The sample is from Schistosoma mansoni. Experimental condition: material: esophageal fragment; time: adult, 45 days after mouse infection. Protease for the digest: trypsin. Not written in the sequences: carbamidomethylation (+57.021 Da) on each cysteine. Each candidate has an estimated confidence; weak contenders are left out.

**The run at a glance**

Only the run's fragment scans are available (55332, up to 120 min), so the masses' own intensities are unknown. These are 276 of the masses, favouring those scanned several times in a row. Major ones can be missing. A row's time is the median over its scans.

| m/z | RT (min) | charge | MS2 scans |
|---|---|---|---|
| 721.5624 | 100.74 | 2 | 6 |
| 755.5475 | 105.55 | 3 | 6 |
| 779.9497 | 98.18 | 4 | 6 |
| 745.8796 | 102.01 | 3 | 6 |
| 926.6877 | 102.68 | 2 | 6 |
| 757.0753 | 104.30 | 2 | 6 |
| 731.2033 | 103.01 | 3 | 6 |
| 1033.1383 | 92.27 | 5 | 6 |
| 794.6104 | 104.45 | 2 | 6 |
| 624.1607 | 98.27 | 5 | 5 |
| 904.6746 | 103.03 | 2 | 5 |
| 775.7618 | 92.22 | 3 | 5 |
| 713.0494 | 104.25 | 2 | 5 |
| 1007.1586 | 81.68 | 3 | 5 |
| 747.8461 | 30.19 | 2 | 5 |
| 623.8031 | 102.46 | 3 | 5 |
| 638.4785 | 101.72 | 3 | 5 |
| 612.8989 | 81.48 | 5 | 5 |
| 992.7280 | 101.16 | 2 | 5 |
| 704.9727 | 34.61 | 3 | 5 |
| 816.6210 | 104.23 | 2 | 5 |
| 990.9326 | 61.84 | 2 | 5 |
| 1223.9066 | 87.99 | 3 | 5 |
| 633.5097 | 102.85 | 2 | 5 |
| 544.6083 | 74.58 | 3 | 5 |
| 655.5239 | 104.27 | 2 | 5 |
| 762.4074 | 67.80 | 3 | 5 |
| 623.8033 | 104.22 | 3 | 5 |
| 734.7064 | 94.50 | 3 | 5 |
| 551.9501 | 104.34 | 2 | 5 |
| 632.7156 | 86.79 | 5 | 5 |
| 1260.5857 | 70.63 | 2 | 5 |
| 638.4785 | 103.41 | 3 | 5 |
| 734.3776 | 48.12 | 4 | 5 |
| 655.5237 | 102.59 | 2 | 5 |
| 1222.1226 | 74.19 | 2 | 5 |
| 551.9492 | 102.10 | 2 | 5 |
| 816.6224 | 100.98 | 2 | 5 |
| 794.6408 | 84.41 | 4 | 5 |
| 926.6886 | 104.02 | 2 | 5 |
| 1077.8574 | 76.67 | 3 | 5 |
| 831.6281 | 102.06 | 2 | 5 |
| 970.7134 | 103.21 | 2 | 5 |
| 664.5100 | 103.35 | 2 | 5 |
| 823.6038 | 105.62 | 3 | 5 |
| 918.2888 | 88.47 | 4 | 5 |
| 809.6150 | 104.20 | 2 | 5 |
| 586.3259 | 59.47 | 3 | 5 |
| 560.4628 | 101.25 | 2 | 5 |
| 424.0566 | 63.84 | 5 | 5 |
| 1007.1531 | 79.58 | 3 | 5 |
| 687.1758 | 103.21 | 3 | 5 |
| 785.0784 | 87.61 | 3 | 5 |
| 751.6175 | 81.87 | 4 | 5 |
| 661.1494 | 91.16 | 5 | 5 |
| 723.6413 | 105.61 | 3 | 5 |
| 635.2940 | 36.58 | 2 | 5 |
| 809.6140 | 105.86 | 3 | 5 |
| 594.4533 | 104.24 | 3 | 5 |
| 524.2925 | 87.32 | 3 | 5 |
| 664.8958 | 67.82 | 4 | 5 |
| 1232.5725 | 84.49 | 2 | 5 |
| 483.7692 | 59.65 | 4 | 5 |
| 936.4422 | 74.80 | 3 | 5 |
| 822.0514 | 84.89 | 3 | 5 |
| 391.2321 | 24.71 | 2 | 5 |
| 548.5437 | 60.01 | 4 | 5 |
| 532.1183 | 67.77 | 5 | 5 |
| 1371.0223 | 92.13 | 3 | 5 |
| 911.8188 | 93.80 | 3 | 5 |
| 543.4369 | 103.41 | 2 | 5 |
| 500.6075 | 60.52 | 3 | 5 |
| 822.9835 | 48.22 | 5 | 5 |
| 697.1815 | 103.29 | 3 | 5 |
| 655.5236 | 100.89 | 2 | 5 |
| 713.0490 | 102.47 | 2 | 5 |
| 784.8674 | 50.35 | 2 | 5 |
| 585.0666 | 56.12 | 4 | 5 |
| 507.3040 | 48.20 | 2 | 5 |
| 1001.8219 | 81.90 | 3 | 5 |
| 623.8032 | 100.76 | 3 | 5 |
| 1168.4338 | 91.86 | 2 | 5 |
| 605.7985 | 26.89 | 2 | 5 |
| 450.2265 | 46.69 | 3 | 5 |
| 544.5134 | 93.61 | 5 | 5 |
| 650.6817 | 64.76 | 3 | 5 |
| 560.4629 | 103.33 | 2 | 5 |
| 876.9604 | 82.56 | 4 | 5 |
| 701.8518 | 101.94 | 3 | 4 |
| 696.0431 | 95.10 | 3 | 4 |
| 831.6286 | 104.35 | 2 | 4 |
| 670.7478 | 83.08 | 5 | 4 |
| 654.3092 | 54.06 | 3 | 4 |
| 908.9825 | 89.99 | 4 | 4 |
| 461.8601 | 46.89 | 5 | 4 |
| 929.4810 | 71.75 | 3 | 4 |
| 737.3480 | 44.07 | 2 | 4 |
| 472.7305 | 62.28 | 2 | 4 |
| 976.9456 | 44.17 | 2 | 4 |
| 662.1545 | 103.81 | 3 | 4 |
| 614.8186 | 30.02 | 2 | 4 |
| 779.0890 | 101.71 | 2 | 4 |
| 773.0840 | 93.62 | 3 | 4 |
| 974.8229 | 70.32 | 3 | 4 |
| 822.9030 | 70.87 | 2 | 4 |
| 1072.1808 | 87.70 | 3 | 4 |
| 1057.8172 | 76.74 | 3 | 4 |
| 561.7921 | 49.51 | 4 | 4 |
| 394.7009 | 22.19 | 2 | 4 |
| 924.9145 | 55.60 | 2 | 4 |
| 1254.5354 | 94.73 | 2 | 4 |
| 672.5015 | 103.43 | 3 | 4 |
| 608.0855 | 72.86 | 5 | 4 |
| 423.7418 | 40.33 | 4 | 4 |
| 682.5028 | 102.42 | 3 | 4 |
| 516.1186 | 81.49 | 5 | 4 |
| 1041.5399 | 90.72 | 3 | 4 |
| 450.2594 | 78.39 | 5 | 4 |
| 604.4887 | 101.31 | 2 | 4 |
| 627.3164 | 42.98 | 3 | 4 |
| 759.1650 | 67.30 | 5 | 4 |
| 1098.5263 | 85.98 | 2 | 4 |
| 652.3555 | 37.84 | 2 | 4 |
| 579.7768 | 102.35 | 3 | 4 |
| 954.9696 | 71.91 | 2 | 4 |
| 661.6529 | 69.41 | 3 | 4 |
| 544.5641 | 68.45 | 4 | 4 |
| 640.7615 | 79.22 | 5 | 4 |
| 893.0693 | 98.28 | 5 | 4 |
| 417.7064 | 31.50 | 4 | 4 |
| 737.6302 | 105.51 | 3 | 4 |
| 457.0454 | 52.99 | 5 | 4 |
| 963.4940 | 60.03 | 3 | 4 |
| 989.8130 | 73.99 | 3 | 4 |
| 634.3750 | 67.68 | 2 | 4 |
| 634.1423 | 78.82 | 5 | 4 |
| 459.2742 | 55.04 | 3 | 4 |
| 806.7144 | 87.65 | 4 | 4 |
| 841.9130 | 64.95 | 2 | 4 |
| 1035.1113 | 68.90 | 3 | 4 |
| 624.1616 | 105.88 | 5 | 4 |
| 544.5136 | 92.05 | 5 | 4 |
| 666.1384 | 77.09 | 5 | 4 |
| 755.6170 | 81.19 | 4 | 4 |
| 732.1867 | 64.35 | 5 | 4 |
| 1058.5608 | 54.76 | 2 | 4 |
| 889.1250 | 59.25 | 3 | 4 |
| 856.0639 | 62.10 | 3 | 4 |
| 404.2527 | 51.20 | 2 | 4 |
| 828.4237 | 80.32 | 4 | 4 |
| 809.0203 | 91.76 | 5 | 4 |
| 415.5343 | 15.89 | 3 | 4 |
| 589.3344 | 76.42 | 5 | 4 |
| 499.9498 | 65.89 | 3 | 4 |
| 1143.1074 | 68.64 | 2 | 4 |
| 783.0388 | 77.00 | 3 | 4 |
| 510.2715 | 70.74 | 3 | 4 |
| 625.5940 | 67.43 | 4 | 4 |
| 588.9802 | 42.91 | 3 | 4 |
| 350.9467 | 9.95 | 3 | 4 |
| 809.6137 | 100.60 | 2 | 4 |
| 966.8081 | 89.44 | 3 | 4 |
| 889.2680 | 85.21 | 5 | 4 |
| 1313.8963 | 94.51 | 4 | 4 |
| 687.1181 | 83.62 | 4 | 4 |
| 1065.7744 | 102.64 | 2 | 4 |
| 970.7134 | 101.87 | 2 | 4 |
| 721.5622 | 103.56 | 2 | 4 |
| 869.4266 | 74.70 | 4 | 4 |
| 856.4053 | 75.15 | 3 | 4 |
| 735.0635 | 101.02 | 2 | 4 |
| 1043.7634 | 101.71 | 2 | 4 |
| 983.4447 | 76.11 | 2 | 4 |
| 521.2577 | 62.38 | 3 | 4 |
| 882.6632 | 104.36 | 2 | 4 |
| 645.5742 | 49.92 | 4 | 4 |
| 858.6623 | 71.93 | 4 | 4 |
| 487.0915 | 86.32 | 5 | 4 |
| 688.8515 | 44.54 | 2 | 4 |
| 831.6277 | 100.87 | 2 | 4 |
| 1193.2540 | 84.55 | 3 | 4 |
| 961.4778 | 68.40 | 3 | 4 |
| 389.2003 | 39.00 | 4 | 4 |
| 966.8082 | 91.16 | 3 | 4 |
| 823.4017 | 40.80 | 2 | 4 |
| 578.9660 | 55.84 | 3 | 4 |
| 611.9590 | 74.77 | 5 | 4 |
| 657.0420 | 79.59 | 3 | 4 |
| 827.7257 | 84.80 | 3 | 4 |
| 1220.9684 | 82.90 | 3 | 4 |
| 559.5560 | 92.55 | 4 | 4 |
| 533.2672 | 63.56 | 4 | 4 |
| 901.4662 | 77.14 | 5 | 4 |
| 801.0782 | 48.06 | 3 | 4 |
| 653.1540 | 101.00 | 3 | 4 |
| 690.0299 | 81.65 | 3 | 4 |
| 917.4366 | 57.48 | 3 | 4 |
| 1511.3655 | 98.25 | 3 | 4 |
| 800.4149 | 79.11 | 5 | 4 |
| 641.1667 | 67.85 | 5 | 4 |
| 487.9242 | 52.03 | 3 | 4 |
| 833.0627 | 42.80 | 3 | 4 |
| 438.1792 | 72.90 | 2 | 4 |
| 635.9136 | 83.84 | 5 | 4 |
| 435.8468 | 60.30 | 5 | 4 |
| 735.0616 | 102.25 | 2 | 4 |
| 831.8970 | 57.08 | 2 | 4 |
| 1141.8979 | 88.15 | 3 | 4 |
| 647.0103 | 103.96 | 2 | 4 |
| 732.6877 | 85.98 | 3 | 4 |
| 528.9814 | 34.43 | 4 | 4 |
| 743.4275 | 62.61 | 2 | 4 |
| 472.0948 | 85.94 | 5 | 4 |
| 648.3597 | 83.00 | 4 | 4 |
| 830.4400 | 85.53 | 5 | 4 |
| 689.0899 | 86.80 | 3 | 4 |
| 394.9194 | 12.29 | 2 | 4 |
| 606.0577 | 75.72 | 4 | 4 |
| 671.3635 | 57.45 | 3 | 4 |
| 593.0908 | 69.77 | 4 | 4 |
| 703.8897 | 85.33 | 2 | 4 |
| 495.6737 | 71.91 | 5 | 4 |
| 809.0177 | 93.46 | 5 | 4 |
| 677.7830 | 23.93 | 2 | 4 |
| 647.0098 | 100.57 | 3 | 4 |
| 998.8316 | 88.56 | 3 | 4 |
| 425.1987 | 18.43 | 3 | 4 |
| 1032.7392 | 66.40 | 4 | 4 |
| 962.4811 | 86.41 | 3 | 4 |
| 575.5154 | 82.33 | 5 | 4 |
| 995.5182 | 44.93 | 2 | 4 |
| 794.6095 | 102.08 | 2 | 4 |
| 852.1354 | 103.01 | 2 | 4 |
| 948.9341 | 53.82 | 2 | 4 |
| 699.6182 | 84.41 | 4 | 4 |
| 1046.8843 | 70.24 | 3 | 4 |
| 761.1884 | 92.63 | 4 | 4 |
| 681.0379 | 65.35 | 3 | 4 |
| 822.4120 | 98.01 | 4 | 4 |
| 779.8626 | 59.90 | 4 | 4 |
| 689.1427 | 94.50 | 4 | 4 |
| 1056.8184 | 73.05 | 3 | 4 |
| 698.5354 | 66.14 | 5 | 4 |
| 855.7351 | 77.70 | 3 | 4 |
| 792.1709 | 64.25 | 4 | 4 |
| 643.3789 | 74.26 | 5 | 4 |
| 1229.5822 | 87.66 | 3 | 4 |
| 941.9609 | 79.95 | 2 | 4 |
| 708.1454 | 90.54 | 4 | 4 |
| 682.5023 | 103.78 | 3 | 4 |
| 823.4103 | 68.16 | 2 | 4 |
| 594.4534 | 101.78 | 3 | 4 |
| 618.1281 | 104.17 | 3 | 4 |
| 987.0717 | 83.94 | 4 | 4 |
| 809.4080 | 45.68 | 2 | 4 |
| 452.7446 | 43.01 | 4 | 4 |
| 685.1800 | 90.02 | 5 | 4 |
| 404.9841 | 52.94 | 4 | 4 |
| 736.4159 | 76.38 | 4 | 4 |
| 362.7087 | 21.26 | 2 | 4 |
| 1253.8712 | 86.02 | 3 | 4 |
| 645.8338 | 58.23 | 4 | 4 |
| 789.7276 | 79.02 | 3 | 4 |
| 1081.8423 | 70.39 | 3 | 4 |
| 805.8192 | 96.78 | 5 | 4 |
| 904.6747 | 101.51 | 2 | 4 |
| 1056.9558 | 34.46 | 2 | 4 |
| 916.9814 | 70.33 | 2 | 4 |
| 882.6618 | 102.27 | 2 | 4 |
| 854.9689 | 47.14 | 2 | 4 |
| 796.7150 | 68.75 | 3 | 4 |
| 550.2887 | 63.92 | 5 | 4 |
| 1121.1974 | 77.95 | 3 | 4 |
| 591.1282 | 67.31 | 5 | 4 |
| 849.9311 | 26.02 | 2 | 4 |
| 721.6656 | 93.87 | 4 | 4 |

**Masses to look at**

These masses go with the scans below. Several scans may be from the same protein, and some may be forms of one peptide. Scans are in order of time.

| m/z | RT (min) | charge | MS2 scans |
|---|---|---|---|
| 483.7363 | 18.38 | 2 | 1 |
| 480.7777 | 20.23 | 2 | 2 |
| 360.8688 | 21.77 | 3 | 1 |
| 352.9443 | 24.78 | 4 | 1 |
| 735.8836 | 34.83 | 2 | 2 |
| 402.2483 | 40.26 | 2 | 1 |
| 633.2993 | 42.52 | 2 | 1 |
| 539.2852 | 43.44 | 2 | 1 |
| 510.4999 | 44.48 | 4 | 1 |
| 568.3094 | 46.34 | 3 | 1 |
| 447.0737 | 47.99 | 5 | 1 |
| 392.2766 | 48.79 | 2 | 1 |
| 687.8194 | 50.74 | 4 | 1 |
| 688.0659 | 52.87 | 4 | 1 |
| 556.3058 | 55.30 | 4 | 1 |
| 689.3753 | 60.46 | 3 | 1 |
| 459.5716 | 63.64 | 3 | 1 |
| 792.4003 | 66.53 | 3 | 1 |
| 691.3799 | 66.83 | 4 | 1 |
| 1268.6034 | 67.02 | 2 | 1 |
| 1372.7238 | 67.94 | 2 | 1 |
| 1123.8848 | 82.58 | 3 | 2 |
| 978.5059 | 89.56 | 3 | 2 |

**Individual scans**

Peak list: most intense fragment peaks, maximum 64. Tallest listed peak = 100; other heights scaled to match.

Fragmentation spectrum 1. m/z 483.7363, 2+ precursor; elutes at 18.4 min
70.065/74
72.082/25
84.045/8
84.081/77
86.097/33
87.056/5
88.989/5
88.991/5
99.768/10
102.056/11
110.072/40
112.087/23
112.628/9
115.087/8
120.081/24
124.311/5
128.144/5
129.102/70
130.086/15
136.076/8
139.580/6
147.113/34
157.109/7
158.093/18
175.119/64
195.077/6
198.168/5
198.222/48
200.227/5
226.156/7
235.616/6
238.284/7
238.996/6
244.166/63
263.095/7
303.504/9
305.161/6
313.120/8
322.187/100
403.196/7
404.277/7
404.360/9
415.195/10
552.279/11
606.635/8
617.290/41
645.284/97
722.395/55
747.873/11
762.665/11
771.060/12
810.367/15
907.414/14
Ion assignments:
- 175.12: y1
- 322.19: y2
- 552.28: y4
- 810.37: y6
- 415.20: b3
- 645.28: b5
- 157.11: y1-H2O
- 158.09: y1-NH3
- 305.16: y2-NH3
- 617.29: a5
- 84.05: immonium E-H2O
- 102.06: immonium E
- 112.09: immonium R-NH3
- 120.08: immonium F
Proposed peptide: REETEFR
Estimated confidence: 0.98
Protein: Nesprin-1 (A0A5K4FED1)

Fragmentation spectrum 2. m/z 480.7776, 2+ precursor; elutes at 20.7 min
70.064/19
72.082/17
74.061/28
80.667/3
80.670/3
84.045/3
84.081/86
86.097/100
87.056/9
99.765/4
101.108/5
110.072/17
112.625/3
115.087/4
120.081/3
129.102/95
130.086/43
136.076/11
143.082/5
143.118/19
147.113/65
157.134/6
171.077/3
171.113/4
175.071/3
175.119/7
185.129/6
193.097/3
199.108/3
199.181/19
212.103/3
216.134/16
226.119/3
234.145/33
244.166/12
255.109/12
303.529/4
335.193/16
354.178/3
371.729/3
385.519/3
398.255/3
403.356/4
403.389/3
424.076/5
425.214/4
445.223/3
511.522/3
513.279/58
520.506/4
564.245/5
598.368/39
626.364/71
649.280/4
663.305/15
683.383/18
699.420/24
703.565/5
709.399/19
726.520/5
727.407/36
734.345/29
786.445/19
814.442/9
Ion assignments:
- 147.11: y1
- 234.15: y2
- 335.19: y3
- 513.28: b5
- 626.36: b6
- 727.41: b7
- 814.44: b8
- 129.10: y1-H2O
- 130.09: y1-NH3
- 216.13: y2-H2O
- 255.11: b2-NH3
- 354.18: b3-NH3
- 425.21: b4-NH3
- 709.40: b7-H2O
- 598.37: a6
- 699.42: a7
- 786.45: a8
- 115.09: internal AA-CO
- 143.08: internal AA
- 143.12: internal VA-CO
- 157.13: internal AI-CO
- 171.11: internal VA
- 185.13: internal AI
- 398.26: internal RVAA
- 72.08: immonium V
- 74.06: immonium T
- 84.08: immonium K-NH3
- 86.10: immonium L/I
- 101.11: immonium K
Proposed peptide: DRVAAITSK
Estimated confidence: 0.95
Protein: Nesprin-1 (A0A5K4FED1)

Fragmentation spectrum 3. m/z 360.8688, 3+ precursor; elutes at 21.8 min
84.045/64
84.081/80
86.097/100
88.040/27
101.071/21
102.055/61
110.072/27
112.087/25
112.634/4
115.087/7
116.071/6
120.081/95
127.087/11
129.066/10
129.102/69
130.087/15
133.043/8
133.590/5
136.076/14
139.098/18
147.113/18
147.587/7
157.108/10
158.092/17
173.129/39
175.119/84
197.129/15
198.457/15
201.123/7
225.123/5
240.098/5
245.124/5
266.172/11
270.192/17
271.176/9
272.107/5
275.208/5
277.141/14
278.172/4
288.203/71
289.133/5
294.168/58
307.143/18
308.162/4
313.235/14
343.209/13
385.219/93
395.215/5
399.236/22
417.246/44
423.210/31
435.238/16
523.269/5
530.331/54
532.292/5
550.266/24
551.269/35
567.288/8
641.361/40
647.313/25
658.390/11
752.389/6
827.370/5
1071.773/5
Ion assignments:
- 175.12: y1
- 288.20: y2
- 417.25: y3
- 530.33: y4
- 658.39: y5
- 294.17: b2
- 147.59: b2²⁺
- 423.21: b3
- 551.27: b4
- 157.11: y1-H2O
- 158.09: y1-NH3
- 271.18: y2-NH3
- 399.24: y3-H2O
- 641.36: y5-NH3
- 277.14: b2-NH3
- 266.17: a2
- 395.22: a3
- 84.05: immonium E-H2O
- 86.10: immonium L/I
- 101.07: immonium Q
- 102.06: immonium E
- 110.07: immonium H
- 112.09: immonium R-NH3
Proposed peptide: RHEQLEIR
Estimated confidence: 0.99
Protein: Nesprin-1 (A0A5K4FED1)
Apparently also in the isolation window: RLDFDCKK (3+, m/z 361.19): y1 147.11, b2 270.19, y2 275.21, b3 385.22, y3 435.24, b4 532.29, y4 550.27, b5 647.31

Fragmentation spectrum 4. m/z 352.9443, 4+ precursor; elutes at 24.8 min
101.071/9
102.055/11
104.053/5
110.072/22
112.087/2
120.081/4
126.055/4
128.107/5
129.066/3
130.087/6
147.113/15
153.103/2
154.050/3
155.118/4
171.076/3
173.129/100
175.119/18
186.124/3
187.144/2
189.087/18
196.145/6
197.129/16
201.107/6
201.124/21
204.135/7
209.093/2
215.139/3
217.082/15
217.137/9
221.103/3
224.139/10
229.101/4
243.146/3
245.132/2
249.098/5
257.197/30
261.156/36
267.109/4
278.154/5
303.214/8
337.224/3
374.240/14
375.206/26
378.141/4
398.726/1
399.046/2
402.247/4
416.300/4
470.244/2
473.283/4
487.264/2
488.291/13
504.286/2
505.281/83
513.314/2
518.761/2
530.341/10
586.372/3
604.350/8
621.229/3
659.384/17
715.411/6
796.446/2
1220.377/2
Ion assignments:
- 175.12: y1
- 303.21: y2
- 416.30: y3
- 530.34: y4
- 659.38: y5
- 796.45: y6
- 398.73: y6²⁺
- 513.31: y4-NH3
- 518.76: y8-H2O²⁺
- 224.14: b2-H2O
- 337.22: b3-H2O
- 101.07: a1
- 102.06: immonium E
- 110.07: immonium H
- 112.09: immonium R-NH3
Proposed peptide: QLIEEHENLKR
Estimated confidence: 0.99
Protein: Nesprin-1 (A0A5K4FED1)
Apparently also in the isolation window: TVMIGGK (2+, m/z 353.20): y1 147.11, b2 201.12, y2 204.14, y3 261.16, y4 374.24, y5 505.28, y6 604.35

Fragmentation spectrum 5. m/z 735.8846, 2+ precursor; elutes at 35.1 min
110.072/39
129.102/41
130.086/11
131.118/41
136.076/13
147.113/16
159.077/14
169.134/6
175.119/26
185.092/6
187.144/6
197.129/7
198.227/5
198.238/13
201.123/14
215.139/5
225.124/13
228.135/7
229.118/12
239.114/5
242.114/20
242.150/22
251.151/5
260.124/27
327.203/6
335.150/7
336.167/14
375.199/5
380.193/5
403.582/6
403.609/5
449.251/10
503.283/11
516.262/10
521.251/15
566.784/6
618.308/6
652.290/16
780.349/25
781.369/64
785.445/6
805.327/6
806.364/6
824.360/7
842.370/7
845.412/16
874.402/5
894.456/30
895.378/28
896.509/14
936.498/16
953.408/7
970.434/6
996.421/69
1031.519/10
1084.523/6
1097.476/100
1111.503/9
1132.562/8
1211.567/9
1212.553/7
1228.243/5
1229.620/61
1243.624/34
Ion assignments:
- 147.11: y1
- 503.28: y4
- 618.31: y5
- 781.37: y6
- 894.46: y7
- 1031.52: y8
- 516.26: y8²⁺
- 1132.56: y9
- 566.78: y9²⁺
- 1229.62: y10
- 242.15: b2
- 1211.57: b10
- 129.10: y1-H2O
- 130.09: y1-NH3
- 225.12: b2-NH3
- 336.17: internal PTH
- 449.25: internal PTHI
- 110.07: immonium H
- 136.08: immonium Y
Proposed peptide: LQPTHIYDDQIK
Estimated confidence: 0.99
Protein: Nesprin-1 (A0A5K4FED1)

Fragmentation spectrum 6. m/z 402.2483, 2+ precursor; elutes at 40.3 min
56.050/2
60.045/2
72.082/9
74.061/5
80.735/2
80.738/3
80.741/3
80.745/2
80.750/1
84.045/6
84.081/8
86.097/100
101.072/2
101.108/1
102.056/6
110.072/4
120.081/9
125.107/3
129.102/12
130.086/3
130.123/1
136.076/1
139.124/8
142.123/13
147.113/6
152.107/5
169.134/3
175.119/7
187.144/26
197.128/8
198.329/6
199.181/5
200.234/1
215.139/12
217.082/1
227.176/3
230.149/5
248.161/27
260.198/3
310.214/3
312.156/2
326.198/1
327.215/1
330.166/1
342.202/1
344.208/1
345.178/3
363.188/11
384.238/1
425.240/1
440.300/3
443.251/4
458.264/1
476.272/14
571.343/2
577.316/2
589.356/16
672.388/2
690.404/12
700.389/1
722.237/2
Ion assignments:
- 147.11: y1
- 248.16: y2
- 363.19: y3
- 476.27: y4
- 589.36: y5
- 690.40: y6
- 215.14: b2
- 129.10: y1-H2O
- 130.09: y1-NH3
- 230.15: y2-H2O
- 345.18: y3-H2O
- 458.26: y4-H2O
- 571.34: y5-H2O
- 672.39: y6-H2O
- 197.13: b2-H2O
- 310.21: b3-H2O
- 187.14: a2
- 199.18: internal II-CO
- 217.08: internal DT
- 227.18: internal II
- 312.16: internal IDT-H2O
- 330.17: internal IDT
- 342.20: internal IID
- 443.25: internal TIID
- 74.06: immonium T
- 84.08: immonium K-NH3
- 86.10: immonium L/I
- 101.11: immonium K
Proposed peptide: LTIIDTK
Estimated confidence: 0.70
Other candidates: LTLLDTK, 0.30
Protein: Nesprin-1 (A0A5K4FED1)

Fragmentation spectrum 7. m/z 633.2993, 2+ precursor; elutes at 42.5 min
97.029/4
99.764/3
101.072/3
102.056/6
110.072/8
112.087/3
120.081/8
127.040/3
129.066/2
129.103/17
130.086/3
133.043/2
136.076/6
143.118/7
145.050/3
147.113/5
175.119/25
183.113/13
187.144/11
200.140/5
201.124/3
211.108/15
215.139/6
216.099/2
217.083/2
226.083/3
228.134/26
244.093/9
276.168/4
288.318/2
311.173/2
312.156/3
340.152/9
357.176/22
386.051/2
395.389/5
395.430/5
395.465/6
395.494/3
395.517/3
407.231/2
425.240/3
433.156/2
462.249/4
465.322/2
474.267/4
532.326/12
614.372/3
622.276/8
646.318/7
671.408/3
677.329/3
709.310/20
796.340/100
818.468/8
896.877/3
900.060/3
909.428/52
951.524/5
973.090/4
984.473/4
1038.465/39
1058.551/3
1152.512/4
Ion assignments:
- 175.12: y1
- 276.17: y2
- 462.25: y3
- 622.28: y4
- 709.31: y5
- 796.34: y6
- 909.43: y7
- 1038.47: y8
- 1152.51: y9
- 228.13: b2
- 357.18: b3
- 211.11: b2-NH3
- 340.15: b3-NH3
- 200.14: a2
- 183.11: internal LS-H2O
- 201.12: internal LS
- 216.10: internal NE-CO
- 226.08: internal NE-H2O
- 244.09: internal NE
- 102.06: immonium E
- 112.09: immonium R-NH3
- 133.04: immonium C(cam)
Proposed peptide: LNELSSCWTR
Estimated confidence: 0.99
Protein: Nesprin-1 (A0A5K4FED1)

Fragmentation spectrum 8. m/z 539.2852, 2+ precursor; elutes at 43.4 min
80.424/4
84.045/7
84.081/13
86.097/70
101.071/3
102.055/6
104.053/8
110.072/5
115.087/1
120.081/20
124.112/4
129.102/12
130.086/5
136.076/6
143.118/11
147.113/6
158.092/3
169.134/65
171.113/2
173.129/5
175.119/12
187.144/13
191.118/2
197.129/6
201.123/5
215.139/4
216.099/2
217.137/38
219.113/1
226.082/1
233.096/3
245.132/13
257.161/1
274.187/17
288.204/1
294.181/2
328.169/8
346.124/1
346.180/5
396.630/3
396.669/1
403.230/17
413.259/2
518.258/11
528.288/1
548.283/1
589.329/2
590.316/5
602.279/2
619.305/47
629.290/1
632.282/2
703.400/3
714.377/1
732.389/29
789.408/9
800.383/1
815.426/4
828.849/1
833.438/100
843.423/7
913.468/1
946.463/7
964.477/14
Ion assignments:
- 175.12: y1
- 274.19: y2
- 403.23: y3
- 518.26: y4
- 619.31: y5
- 732.39: y6
- 833.44: y7
- 964.48: y8
- 245.13: b2
- 346.18: b3
- 158.09: y1-NH3
- 257.16: y2-NH3
- 602.28: y5-NH3
- 714.38: y6-H2O
- 815.43: y7-H2O
- 946.46: y8-H2O
- 328.17: b3-H2O
- 217.14: a2
- 187.14: internal TL-CO
- 197.13: internal TL-H2O
- 215.14: internal TL
- 233.10: internal MT
- 346.12: internal TDE
- 84.05: immonium E-H2O
- 86.10: immonium L/I
- 102.06: immonium E
- 104.05: immonium M
Proposed peptide: LMTLTDEVR
Estimated confidence: 0.99
Protein: Nesprin-1 (A0A5K4FED1)

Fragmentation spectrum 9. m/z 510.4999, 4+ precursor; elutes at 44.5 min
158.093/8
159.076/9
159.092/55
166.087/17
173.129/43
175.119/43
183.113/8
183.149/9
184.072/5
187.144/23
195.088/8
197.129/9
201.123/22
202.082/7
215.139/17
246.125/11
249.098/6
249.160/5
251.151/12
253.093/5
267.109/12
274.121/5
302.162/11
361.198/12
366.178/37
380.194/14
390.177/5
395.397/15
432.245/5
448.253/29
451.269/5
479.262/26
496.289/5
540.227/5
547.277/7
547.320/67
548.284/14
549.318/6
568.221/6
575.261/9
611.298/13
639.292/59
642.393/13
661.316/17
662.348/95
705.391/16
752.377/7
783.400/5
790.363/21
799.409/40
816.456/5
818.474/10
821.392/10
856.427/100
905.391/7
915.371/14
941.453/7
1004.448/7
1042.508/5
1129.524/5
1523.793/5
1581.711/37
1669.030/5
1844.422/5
Ion assignments:
- 175.12: y1
- 448.25: y4
- 547.32: y5
- 662.35: y6
- 799.41: y7
- 856.43: y8
- 1042.51: y9
- 366.18: b3
- 479.26: b4
- 639.29: b5
- 752.38: b6
- 158.09: y1-NH3
- 201.12: a2
- 451.27: a4
- 611.30: a5
- 159.08: internal TG
- 187.14: internal IT-CO
- 195.09: internal GH
- 197.13: internal IT-H2O
- 215.14: internal IT
- 246.13: internal LC-CO
- 249.10: internal EH-H2O
- 251.15: internal HL
- 253.09: internal HD
- 267.11: internal EH
- 274.12: internal LC
- 380.19: internal EHL
- 540.23: internal EHLC
- 159.09: immonium W
Proposed peptide: VEHLCITGSWGHDVSSVR
Estimated confidence: 0.99
Protein: Nesprin-1 (A0A5K4FED1)

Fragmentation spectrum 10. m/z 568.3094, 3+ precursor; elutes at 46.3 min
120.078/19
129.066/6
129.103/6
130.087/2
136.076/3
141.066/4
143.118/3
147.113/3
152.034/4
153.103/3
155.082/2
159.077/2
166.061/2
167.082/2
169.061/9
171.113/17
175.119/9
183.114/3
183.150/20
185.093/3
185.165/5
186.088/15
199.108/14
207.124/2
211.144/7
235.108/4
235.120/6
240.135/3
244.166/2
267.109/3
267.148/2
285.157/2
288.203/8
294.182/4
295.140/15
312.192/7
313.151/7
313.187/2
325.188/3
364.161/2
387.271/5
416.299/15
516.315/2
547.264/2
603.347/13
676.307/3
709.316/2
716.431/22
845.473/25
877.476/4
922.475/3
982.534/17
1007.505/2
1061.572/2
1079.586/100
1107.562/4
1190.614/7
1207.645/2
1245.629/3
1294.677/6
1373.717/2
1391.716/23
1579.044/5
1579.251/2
Ion assignments:
- 175.12: y1
- 288.20: y2
- 387.27: y3
- 516.32: y4
- 603.35: y5
- 716.43: y6
- 845.47: y7
- 982.53: y8
- 1079.59: y9
- 1207.65: y10
- 1294.68: y11
- 199.11: b2
- 312.19: b3
- 1061.57: y9-H2O
- 1190.61: y10-NH3
- 1373.72: y12-H2O
- 294.18: b3-H2O
- 171.11: a2
- 167.08: internal PS-H2O
- 183.15: internal PL-CO
- 185.09: internal PS
- 207.12: internal PH-CO
- 211.14: internal PL
- 235.12: internal PH
- 267.11: internal HE
- 295.14: internal PSQ-H2O
- 313.15: internal PSQ
- 364.16: internal PHE
- 547.26: internal PSQPH
- 676.31: internal PSQPHE
Proposed peptide: TPLPSQPHELSEVLR
Estimated confidence: 0.99
Protein: Nesprin-1 (A0A5K4FED1)

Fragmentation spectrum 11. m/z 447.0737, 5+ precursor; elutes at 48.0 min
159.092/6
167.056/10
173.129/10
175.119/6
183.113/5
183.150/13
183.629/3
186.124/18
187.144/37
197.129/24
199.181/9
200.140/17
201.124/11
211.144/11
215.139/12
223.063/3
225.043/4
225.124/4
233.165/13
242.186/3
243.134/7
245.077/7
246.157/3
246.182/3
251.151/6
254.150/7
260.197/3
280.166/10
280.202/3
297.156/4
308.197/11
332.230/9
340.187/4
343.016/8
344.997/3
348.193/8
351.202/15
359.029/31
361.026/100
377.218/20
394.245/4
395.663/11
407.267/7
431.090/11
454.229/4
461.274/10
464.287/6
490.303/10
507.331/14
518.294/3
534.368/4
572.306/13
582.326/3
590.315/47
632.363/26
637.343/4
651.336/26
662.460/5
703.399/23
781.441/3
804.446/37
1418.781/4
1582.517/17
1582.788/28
Ion assignments:
- 332.23: y3
- 461.27: y4
- 590.32: y5
- 703.40: y6
- 804.45: y7
- 200.14: b2
- 394.25: b4
- 507.33: b5
- 572.31: y5-H2O
- 183.11: b2-NH3
- 280.17: b3-NH3
- 377.22: b4-NH3
- 490.30: b5-NH3
- 308.20: internal PPI
- 340.19: internal PLE
- 454.23: internal PLEN
- 534.37: internal PPIII
- 662.46: internal PPIIIK
Proposed peptide: AKPPIIIKPLENITIEEGKK
Estimated confidence: 0.90
Protein: Nesprin-1 (A0A5K4FED1)

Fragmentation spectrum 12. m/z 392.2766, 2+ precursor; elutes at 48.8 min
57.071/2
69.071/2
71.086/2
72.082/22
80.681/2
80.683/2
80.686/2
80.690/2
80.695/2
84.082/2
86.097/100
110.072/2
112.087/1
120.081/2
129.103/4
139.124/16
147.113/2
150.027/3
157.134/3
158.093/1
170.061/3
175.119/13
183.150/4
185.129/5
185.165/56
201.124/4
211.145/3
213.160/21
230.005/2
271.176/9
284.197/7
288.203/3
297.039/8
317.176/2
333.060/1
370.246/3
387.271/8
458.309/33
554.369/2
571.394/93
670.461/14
Ion assignments:
- 175.12: y1
- 288.20: y2
- 387.27: y3
- 458.31: y4
- 571.39: y5
- 670.46: y6
- 213.16: b2
- 158.09: y1-NH3
- 271.18: y2-NH3
- 370.25: y3-NH3
- 554.37: y5-NH3
- 185.17: a2
- 157.13: internal LA-CO
- 185.13: internal LA
- 284.20: internal VLA
- 72.08: immonium V
- 86.10: immonium L/I
- 112.09: immonium R-NH3
Proposed peptide: IVLAVLR
Estimated confidence: 0.99
Protein: Nesprin-1 (A0A5K4FED1)

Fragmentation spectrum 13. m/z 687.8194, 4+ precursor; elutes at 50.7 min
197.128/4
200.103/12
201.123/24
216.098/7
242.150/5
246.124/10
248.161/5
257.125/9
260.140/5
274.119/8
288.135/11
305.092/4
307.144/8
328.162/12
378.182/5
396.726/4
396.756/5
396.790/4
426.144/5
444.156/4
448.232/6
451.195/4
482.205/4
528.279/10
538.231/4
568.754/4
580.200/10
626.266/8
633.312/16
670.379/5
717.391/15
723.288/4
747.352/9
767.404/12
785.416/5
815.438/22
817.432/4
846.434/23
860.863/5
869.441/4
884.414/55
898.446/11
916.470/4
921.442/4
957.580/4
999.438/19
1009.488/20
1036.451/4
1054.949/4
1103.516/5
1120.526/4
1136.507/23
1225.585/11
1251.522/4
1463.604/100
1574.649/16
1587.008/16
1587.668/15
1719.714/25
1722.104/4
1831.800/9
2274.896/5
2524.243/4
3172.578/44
Ion assignments:
- 448.23: y3
- 633.31: y5
- 747.35: y6
- 884.41: y7
- 999.44: y8
- 1136.51: y9
- 568.75: y9²⁺
- 1251.52: y10
- 626.27: y10²⁺
- 1463.60: y12
- 1719.71: y15
- 201.12: b2
- 528.28: b5
- 785.42: b8
- 1574.65: y13-NH3
- 767.40: b8-H2O
- 898.45: b9-H2O
- 200.10: internal AQ
- 216.10: internal QS
- 242.15: internal QL
- 246.12: internal SW-CO
- 257.13: internal QQ
- 274.12: internal SW
- 328.16: internal AQQ
- 580.20: internal PDDHD
Proposed peptide: TVAQQLGSMIGAQPDDHDHNGQSWR
Estimated confidence: 0.99
Protein: Nesprin-1 (A0A5K4FED1)

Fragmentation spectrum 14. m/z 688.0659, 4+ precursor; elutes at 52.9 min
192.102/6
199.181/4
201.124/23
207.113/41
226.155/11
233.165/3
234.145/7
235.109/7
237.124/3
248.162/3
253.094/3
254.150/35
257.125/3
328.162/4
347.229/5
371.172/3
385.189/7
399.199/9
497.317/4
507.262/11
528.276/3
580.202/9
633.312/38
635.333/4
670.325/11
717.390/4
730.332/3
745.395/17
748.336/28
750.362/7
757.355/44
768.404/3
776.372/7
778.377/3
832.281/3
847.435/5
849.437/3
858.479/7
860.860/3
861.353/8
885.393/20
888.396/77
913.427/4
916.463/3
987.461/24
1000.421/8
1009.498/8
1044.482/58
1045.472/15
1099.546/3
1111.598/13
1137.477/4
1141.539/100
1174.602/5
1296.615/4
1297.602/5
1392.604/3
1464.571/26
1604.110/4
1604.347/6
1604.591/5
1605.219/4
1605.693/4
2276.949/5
Against scan 13, the neutral mass is about 0.99 Da heavier. Shared peaks include that scan's b2, b5 and y5. Shifted by that mass: scan 13's y6 to 748.34, y7 to 885.39, y8 to 1000.42, y9 to 1137.48, y12 to 1464.57.
Ion assignments:
- 633.31: y5
- 748.34: y6
- 885.39: y7
- 1000.42: y8
- 1137.48: y9
- 1464.57: y12
- 860.86: y15²⁺
- 201.12: b2
- 528.28: b5
- 916.46: b9
- 730.33: y6-H2O
- 254.15: b3-H2O
- 257.13: internal GAQ
- 328.16: internal AQQ
- 580.20: internal PDDHD
Proposed peptide: TVAQQLGSMIGAQPDDHDHN(deam)GQSWR
Estimated confidence: 0.90
Protein: Nesprin-1 (A0A5K4FED1)

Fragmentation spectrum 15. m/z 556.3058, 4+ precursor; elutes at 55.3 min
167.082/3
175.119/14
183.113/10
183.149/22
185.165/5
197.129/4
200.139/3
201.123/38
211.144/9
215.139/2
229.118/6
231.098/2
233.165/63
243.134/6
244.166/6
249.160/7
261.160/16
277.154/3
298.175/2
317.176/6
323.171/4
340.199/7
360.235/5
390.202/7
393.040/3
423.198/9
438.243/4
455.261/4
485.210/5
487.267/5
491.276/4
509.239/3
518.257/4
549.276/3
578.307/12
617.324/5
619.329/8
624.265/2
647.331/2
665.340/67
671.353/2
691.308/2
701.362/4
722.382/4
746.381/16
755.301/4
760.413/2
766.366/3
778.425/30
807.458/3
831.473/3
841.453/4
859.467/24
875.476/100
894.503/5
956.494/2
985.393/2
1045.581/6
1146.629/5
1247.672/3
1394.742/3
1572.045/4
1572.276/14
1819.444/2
Ion assignments:
- 175.12: y1
- 360.24: y3
- 491.28: y4
- 578.31: y5
- 665.34: y6
- 778.43: y7
- 875.48: y8
- 438.24: y8²⁺
- 1045.58: y10
- 1146.63: y11
- 1247.67: y12
- 1394.74: y13
- 261.16: b2
- 390.20: b3
- 647.33: y6-H2O
- 760.41: y7-H2O
- 233.17: a2
- 183.11: internal LS-H2O
- 183.15: internal LP-CO
- 197.13: internal VP
- 201.12: internal LS
- 211.14: internal LP
- 215.14: internal IE-CO
- 229.12: internal EV
- 243.13: internal IE
- 298.18: internal PLS
- 340.20: internal PNK
- 487.27: internal PNKF
Proposed peptide: FIEVPNKFTTGLPLSSMGKR
Estimated confidence: 0.99
Protein: Nesprin-1 (A0A5K4FED1)

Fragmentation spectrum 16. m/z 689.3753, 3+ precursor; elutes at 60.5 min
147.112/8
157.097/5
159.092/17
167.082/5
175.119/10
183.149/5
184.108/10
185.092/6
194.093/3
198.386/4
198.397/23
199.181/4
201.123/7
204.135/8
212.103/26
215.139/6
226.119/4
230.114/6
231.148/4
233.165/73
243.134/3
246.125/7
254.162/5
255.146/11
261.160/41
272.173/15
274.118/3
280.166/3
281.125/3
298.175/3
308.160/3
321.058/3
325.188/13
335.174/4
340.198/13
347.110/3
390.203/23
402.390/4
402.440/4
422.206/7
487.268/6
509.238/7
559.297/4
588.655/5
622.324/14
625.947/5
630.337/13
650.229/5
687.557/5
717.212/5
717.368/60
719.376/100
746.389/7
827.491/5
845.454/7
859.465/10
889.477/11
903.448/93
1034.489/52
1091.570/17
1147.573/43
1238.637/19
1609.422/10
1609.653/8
Against scan 15, the neutral mass is about 156.09 Da lighter. Shared peaks include scan 15's b2 and b3. Moved by the same mass: that scan's y5 to 422.21 (y4 here), y6 to 509.24 (y5 here), y7 to 622.32 (y6 here), y8 to 719.38 (y7 here), y10 to 889.48 (y9 here).
Ion assignments:
- 147.11: y1
- 204.14: y2
- 335.17: y3
- 422.21: y4
- 509.24: y5
- 622.32: y6
- 719.38: y7
- 889.48: y9
- 1091.57: y11
- 1238.64: y12
- 261.16: b2
- 390.20: b3
- 233.17: a2
- 280.17: internal PLS-H2O
- 298.18: internal PLS
- 340.20: internal PNK
- 487.27: internal PNKF
Proposed peptide: FIEVPNKFTTGLPLSSMGK
Estimated confidence: 0.99
Protein: Nesprin-1 (A0A5K4FED1)

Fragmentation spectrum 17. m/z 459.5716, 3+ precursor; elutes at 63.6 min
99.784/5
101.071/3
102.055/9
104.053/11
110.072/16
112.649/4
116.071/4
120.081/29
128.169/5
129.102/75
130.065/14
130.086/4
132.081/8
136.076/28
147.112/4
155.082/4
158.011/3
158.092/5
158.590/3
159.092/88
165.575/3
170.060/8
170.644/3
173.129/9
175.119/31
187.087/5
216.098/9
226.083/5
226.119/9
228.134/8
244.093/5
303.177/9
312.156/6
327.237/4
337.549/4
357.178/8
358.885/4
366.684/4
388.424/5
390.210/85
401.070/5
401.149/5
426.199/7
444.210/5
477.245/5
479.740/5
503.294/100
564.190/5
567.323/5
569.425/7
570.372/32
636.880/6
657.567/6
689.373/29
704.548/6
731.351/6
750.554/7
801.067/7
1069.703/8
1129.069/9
Ion assignments:
- 175.12: y1
- 303.18: y2
- 390.21: y3
- 503.29: y4
- 689.37: y5
- 228.13: b2
- 357.18: b3
- 158.09: y1-NH3
- 216.10: internal SQ
- 226.08: internal NE-H2O
- 244.09: internal NE
- 444.21: internal NELS
- 101.07: immonium Q
- 102.06: immonium E
- 104.05: immonium M
- 159.09: immonium W
Proposed peptide: LNELSMWLSQR
Estimated confidence: 0.98
Protein: Nesprin-1 (A0A5K4FED1)

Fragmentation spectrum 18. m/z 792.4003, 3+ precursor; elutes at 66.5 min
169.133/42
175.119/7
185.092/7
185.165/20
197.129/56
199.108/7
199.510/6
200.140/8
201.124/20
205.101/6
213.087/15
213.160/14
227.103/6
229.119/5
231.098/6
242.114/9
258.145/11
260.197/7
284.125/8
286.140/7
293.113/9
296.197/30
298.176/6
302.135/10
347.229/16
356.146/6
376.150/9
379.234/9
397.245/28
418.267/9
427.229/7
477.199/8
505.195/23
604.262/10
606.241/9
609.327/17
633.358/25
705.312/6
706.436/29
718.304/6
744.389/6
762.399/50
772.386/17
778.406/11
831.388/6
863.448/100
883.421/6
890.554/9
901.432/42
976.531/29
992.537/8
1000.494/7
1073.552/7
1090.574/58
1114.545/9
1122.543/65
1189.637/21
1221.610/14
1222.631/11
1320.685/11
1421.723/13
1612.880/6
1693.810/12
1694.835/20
Ion assignments:
- 260.20: y2
- 347.23: y3
- 418.27: y4
- 633.36: y6
- 762.40: y7
- 863.45: y8
- 976.53: y9
- 1090.57: y10
- 1189.64: y11
- 286.14: b3
- 201.12: y4-NH3²⁺
- 744.39: y7-H2O
- 1073.55: y10-NH3
- 258.15: a3
- 296.20: internal PVV
- 298.18: internal VTP
- 376.15: internal PDY
- 397.25: internal PVVT
- 477.20: internal TPDY
- 505.20: internal PDYE
- 604.26: internal PDYEV
- 609.33: internal PVVTPD
- 718.30: internal PDYEVN
Proposed peptide: DGIPVVTPDYEVNLTENTASLK
Estimated confidence: 0.90
Protein: Nesprin-1 (A0A5K4FED1)

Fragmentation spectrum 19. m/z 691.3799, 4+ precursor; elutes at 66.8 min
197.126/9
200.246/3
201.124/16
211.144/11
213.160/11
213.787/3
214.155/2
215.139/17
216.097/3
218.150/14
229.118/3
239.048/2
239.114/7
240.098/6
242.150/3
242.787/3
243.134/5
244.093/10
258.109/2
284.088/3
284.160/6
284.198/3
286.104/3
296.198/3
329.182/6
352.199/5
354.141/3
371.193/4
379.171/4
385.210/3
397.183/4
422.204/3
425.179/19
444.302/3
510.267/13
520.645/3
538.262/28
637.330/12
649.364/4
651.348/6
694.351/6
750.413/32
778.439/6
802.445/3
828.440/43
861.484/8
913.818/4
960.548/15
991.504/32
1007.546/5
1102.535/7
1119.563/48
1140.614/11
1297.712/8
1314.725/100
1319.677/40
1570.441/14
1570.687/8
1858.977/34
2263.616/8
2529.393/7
Ion assignments:
- 218.15: y2
- 828.44: y7
- 991.50: y8
- 1119.56: y9
- 1319.68: y11
- 213.16: b2
- 284.20: b3
- 637.33: b6
- 750.41: b7
- 960.55: b9
- 201.12: y2-NH3
- 329.18: y3-H2O
- 1102.54: y9-NH3
- 1007.55: b18-H2O²⁺
- 211.14: internal IP
- 214.16: internal QL-CO
- 215.14: internal LE-CO
- 239.11: internal TH
- 240.10: internal EQ-H2O
- 242.15: internal QL
- 243.13: internal LE
- 258.11: internal EQ
- 352.20: internal THI
- 354.14: internal DTH
- 371.19: internal LEQ
- 425.18: internal ADTH
Proposed peptide: VLADTHIPILEQLSIQYPRPMEAK
Estimated confidence: 0.90
Protein: Nesprin-1 (A0A5K4FED1)

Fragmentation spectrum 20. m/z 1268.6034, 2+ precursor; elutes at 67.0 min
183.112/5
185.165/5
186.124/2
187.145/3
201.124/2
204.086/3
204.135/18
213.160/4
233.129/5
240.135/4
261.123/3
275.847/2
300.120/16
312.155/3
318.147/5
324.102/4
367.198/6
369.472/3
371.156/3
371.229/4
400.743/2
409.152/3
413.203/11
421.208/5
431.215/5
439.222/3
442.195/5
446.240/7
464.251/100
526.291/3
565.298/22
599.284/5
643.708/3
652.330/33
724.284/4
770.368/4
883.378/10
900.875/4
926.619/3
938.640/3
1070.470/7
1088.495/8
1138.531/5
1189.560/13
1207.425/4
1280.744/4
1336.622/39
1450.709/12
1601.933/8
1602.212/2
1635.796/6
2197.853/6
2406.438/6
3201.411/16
Ion assignments:
- 204.14: y2
- 367.20: y3
- 464.25: y4
- 565.30: y5
- 652.33: y6
- 1189.56: y10
- 1336.62: y11
- 201.12: b2
- 431.22: b4
- 186.12: y2-H2O
- 446.24: y4-H2O
- 183.11: b2-H2O
- 312.16: b3-H2O
- 413.20: b4-H2O
- 526.29: b5-H2O
- 1070.47: b10-NH3
- 233.13: internal PY-CO
- 261.12: internal PY
- 318.15: internal PYG
- 324.10: internal CY
- 409.15: internal FTC
Proposed peptide: ISETLNEDNAIFTCYISTPYGK
Estimated confidence: 0.90
Protein: Nesprin-1 (A0A5K4FED1)

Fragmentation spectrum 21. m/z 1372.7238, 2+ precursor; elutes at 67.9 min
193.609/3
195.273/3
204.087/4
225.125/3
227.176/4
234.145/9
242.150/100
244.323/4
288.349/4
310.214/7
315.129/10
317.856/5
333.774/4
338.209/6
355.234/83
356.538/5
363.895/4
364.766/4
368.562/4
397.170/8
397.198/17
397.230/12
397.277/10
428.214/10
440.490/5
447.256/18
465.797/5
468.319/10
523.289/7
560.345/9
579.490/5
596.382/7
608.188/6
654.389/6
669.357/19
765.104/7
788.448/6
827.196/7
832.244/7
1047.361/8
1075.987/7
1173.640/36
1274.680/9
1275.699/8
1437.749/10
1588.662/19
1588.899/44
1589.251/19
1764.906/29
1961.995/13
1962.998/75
Ion assignments:
- 234.15: y2
- 447.26: y4
- 560.35: y5
- 788.45: y7
- 1173.64: y11
- 1274.68: y12
- 1437.75: y13
- 1764.91: y16
- 1963.00: y18
- 242.15: b2
- 355.23: b3
- 468.32: b4
- 596.38: b5
- 225.13: b2-NH3
- 338.21: b3-NH3
- 227.18: internal LI
- 315.13: internal QGE
- 428.21: internal IQGE
Proposed peptide: LQLIQGEPTPTEYTGTNIDLLNVSK
Estimated confidence: 0.99
Protein: Nesprin-1 (A0A5K4FED1)

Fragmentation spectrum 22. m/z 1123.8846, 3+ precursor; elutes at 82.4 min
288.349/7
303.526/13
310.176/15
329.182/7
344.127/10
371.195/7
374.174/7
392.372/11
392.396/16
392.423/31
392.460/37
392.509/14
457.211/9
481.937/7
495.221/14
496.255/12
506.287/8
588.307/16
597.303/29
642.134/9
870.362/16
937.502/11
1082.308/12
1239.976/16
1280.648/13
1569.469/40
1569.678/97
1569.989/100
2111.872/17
Ion assignments:
- 310.18: y2
- 496.26: y3
- 597.30: y4
- 588.31: b5
Proposed peptide: IIMETIFDSGLPPDANPYDTNQLQVTWYK
Estimated confidence: 0.60
Protein: Nesprin-1 (A0A5K4FED1), if the peptide is right

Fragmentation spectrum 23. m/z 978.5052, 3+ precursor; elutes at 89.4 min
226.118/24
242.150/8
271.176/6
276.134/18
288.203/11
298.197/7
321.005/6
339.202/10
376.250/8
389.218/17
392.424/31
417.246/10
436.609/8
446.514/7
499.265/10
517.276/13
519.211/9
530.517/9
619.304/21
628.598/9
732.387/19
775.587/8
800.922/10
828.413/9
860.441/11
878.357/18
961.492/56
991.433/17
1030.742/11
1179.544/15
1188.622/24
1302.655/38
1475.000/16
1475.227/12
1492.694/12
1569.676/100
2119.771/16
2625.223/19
Ion assignments:
- 288.20: y2
- 417.25: y3
- 619.30: y5
- 732.39: y6
- 860.44: y7
- 961.49: y8
- 1188.62: y10
- 1302.66: y11
- 276.13: b2
- 389.22: b3
- 517.28: b4
- 271.18: y2-NH3
- 499.27: b4-H2O
- 339.20: internal IQP
Proposed peptide: QFIQPIVNEFQSSINNLTQLSDEIR
Estimated confidence: 0.90
Protein: Nesprin-1 (A0A5K4FED1)

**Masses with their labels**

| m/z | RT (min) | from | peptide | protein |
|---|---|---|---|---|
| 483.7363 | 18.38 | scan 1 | REETEFR | Nesprin-1 (A0A5K4FED1) |
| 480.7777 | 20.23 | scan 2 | DRVAAITSK | Nesprin-1 (A0A5K4FED1) |
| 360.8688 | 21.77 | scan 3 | RHEQLEIR | Nesprin-1 (A0A5K4FED1) |
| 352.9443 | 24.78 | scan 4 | QLIEEHENLKR | Nesprin-1 (A0A5K4FED1) |
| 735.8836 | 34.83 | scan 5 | LQPTHIYDDQIK | Nesprin-1 (A0A5K4FED1) |
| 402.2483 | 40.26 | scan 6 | LTIIDTK (I or L uncertain) | Nesprin-1 (A0A5K4FED1) |
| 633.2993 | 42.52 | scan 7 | LNELSSCWTR | Nesprin-1 (A0A5K4FED1) |
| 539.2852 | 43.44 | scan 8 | LMTLTDEVR | Nesprin-1 (A0A5K4FED1) |
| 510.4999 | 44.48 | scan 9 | VEHLCITGSWGHDVSSVR | Nesprin-1 (A0A5K4FED1) |
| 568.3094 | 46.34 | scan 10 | TPLPSQPHELSEVLR | Nesprin-1 (A0A5K4FED1) |
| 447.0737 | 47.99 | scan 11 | AKPPIIIKPLENITIEEGKK | Nesprin-1 (A0A5K4FED1) |
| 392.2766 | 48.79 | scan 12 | IVLAVLR | Nesprin-1 (A0A5K4FED1) |
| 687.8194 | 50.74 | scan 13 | TVAQQLGSMIGAQPDDHDHNGQSWR | Nesprin-1 (A0A5K4FED1) |
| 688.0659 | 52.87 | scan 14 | TVAQQLGSMIGAQPDDHDHN(deam)GQSWR | Nesprin-1 (A0A5K4FED1) |
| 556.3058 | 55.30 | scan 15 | FIEVPNKFTTGLPLSSMGKR | Nesprin-1 (A0A5K4FED1) |
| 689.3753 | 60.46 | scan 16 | FIEVPNKFTTGLPLSSMGK | Nesprin-1 (A0A5K4FED1) |
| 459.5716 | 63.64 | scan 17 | LNELSMWLSQR | Nesprin-1 (A0A5K4FED1) |
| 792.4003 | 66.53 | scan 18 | DGIPVVTPDYEVNLTENTASLK | Nesprin-1 (A0A5K4FED1) |
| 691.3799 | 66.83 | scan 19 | VLADTHIPILEQLSIQYPRPMEAK | Nesprin-1 (A0A5K4FED1) |
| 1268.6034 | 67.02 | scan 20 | ISETLNEDNAIFTCYISTPYGK | Nesprin-1 (A0A5K4FED1) |
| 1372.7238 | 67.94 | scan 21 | LQLIQGEPTPTEYTGTNIDLLNVSK | Nesprin-1 (A0A5K4FED1) |
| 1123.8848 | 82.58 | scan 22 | IIMETIFDSGLPPDANPYDTNQLQVTWYK (uncertain) | Nesprin-1 (A0A5K4FED1), if the peptide is right |
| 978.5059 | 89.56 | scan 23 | QFIQPIVNEFQSSINNLTQLSDEIR | Nesprin-1 (A0A5K4FED1) |

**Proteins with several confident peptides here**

- Scans 1, 2, 3, 4, 5, 6, 7, 8, 9, 10, 11, 12, 13, 14, 15, 16, 17, 18, 19, 20, 21 and 23: 21 peptides of Nesprin-1 (A0A5K4FED1). These scans cover residues 35-41, 156-184, 232-240, 306-314, 545-562, 624-633, 801-815, 833-877, 980-1012, 1085-1133, 1145-1156, 1166-1185, 1215-1258 and 1265-1271 of its 5676 residues. Scan 22 may belong here too.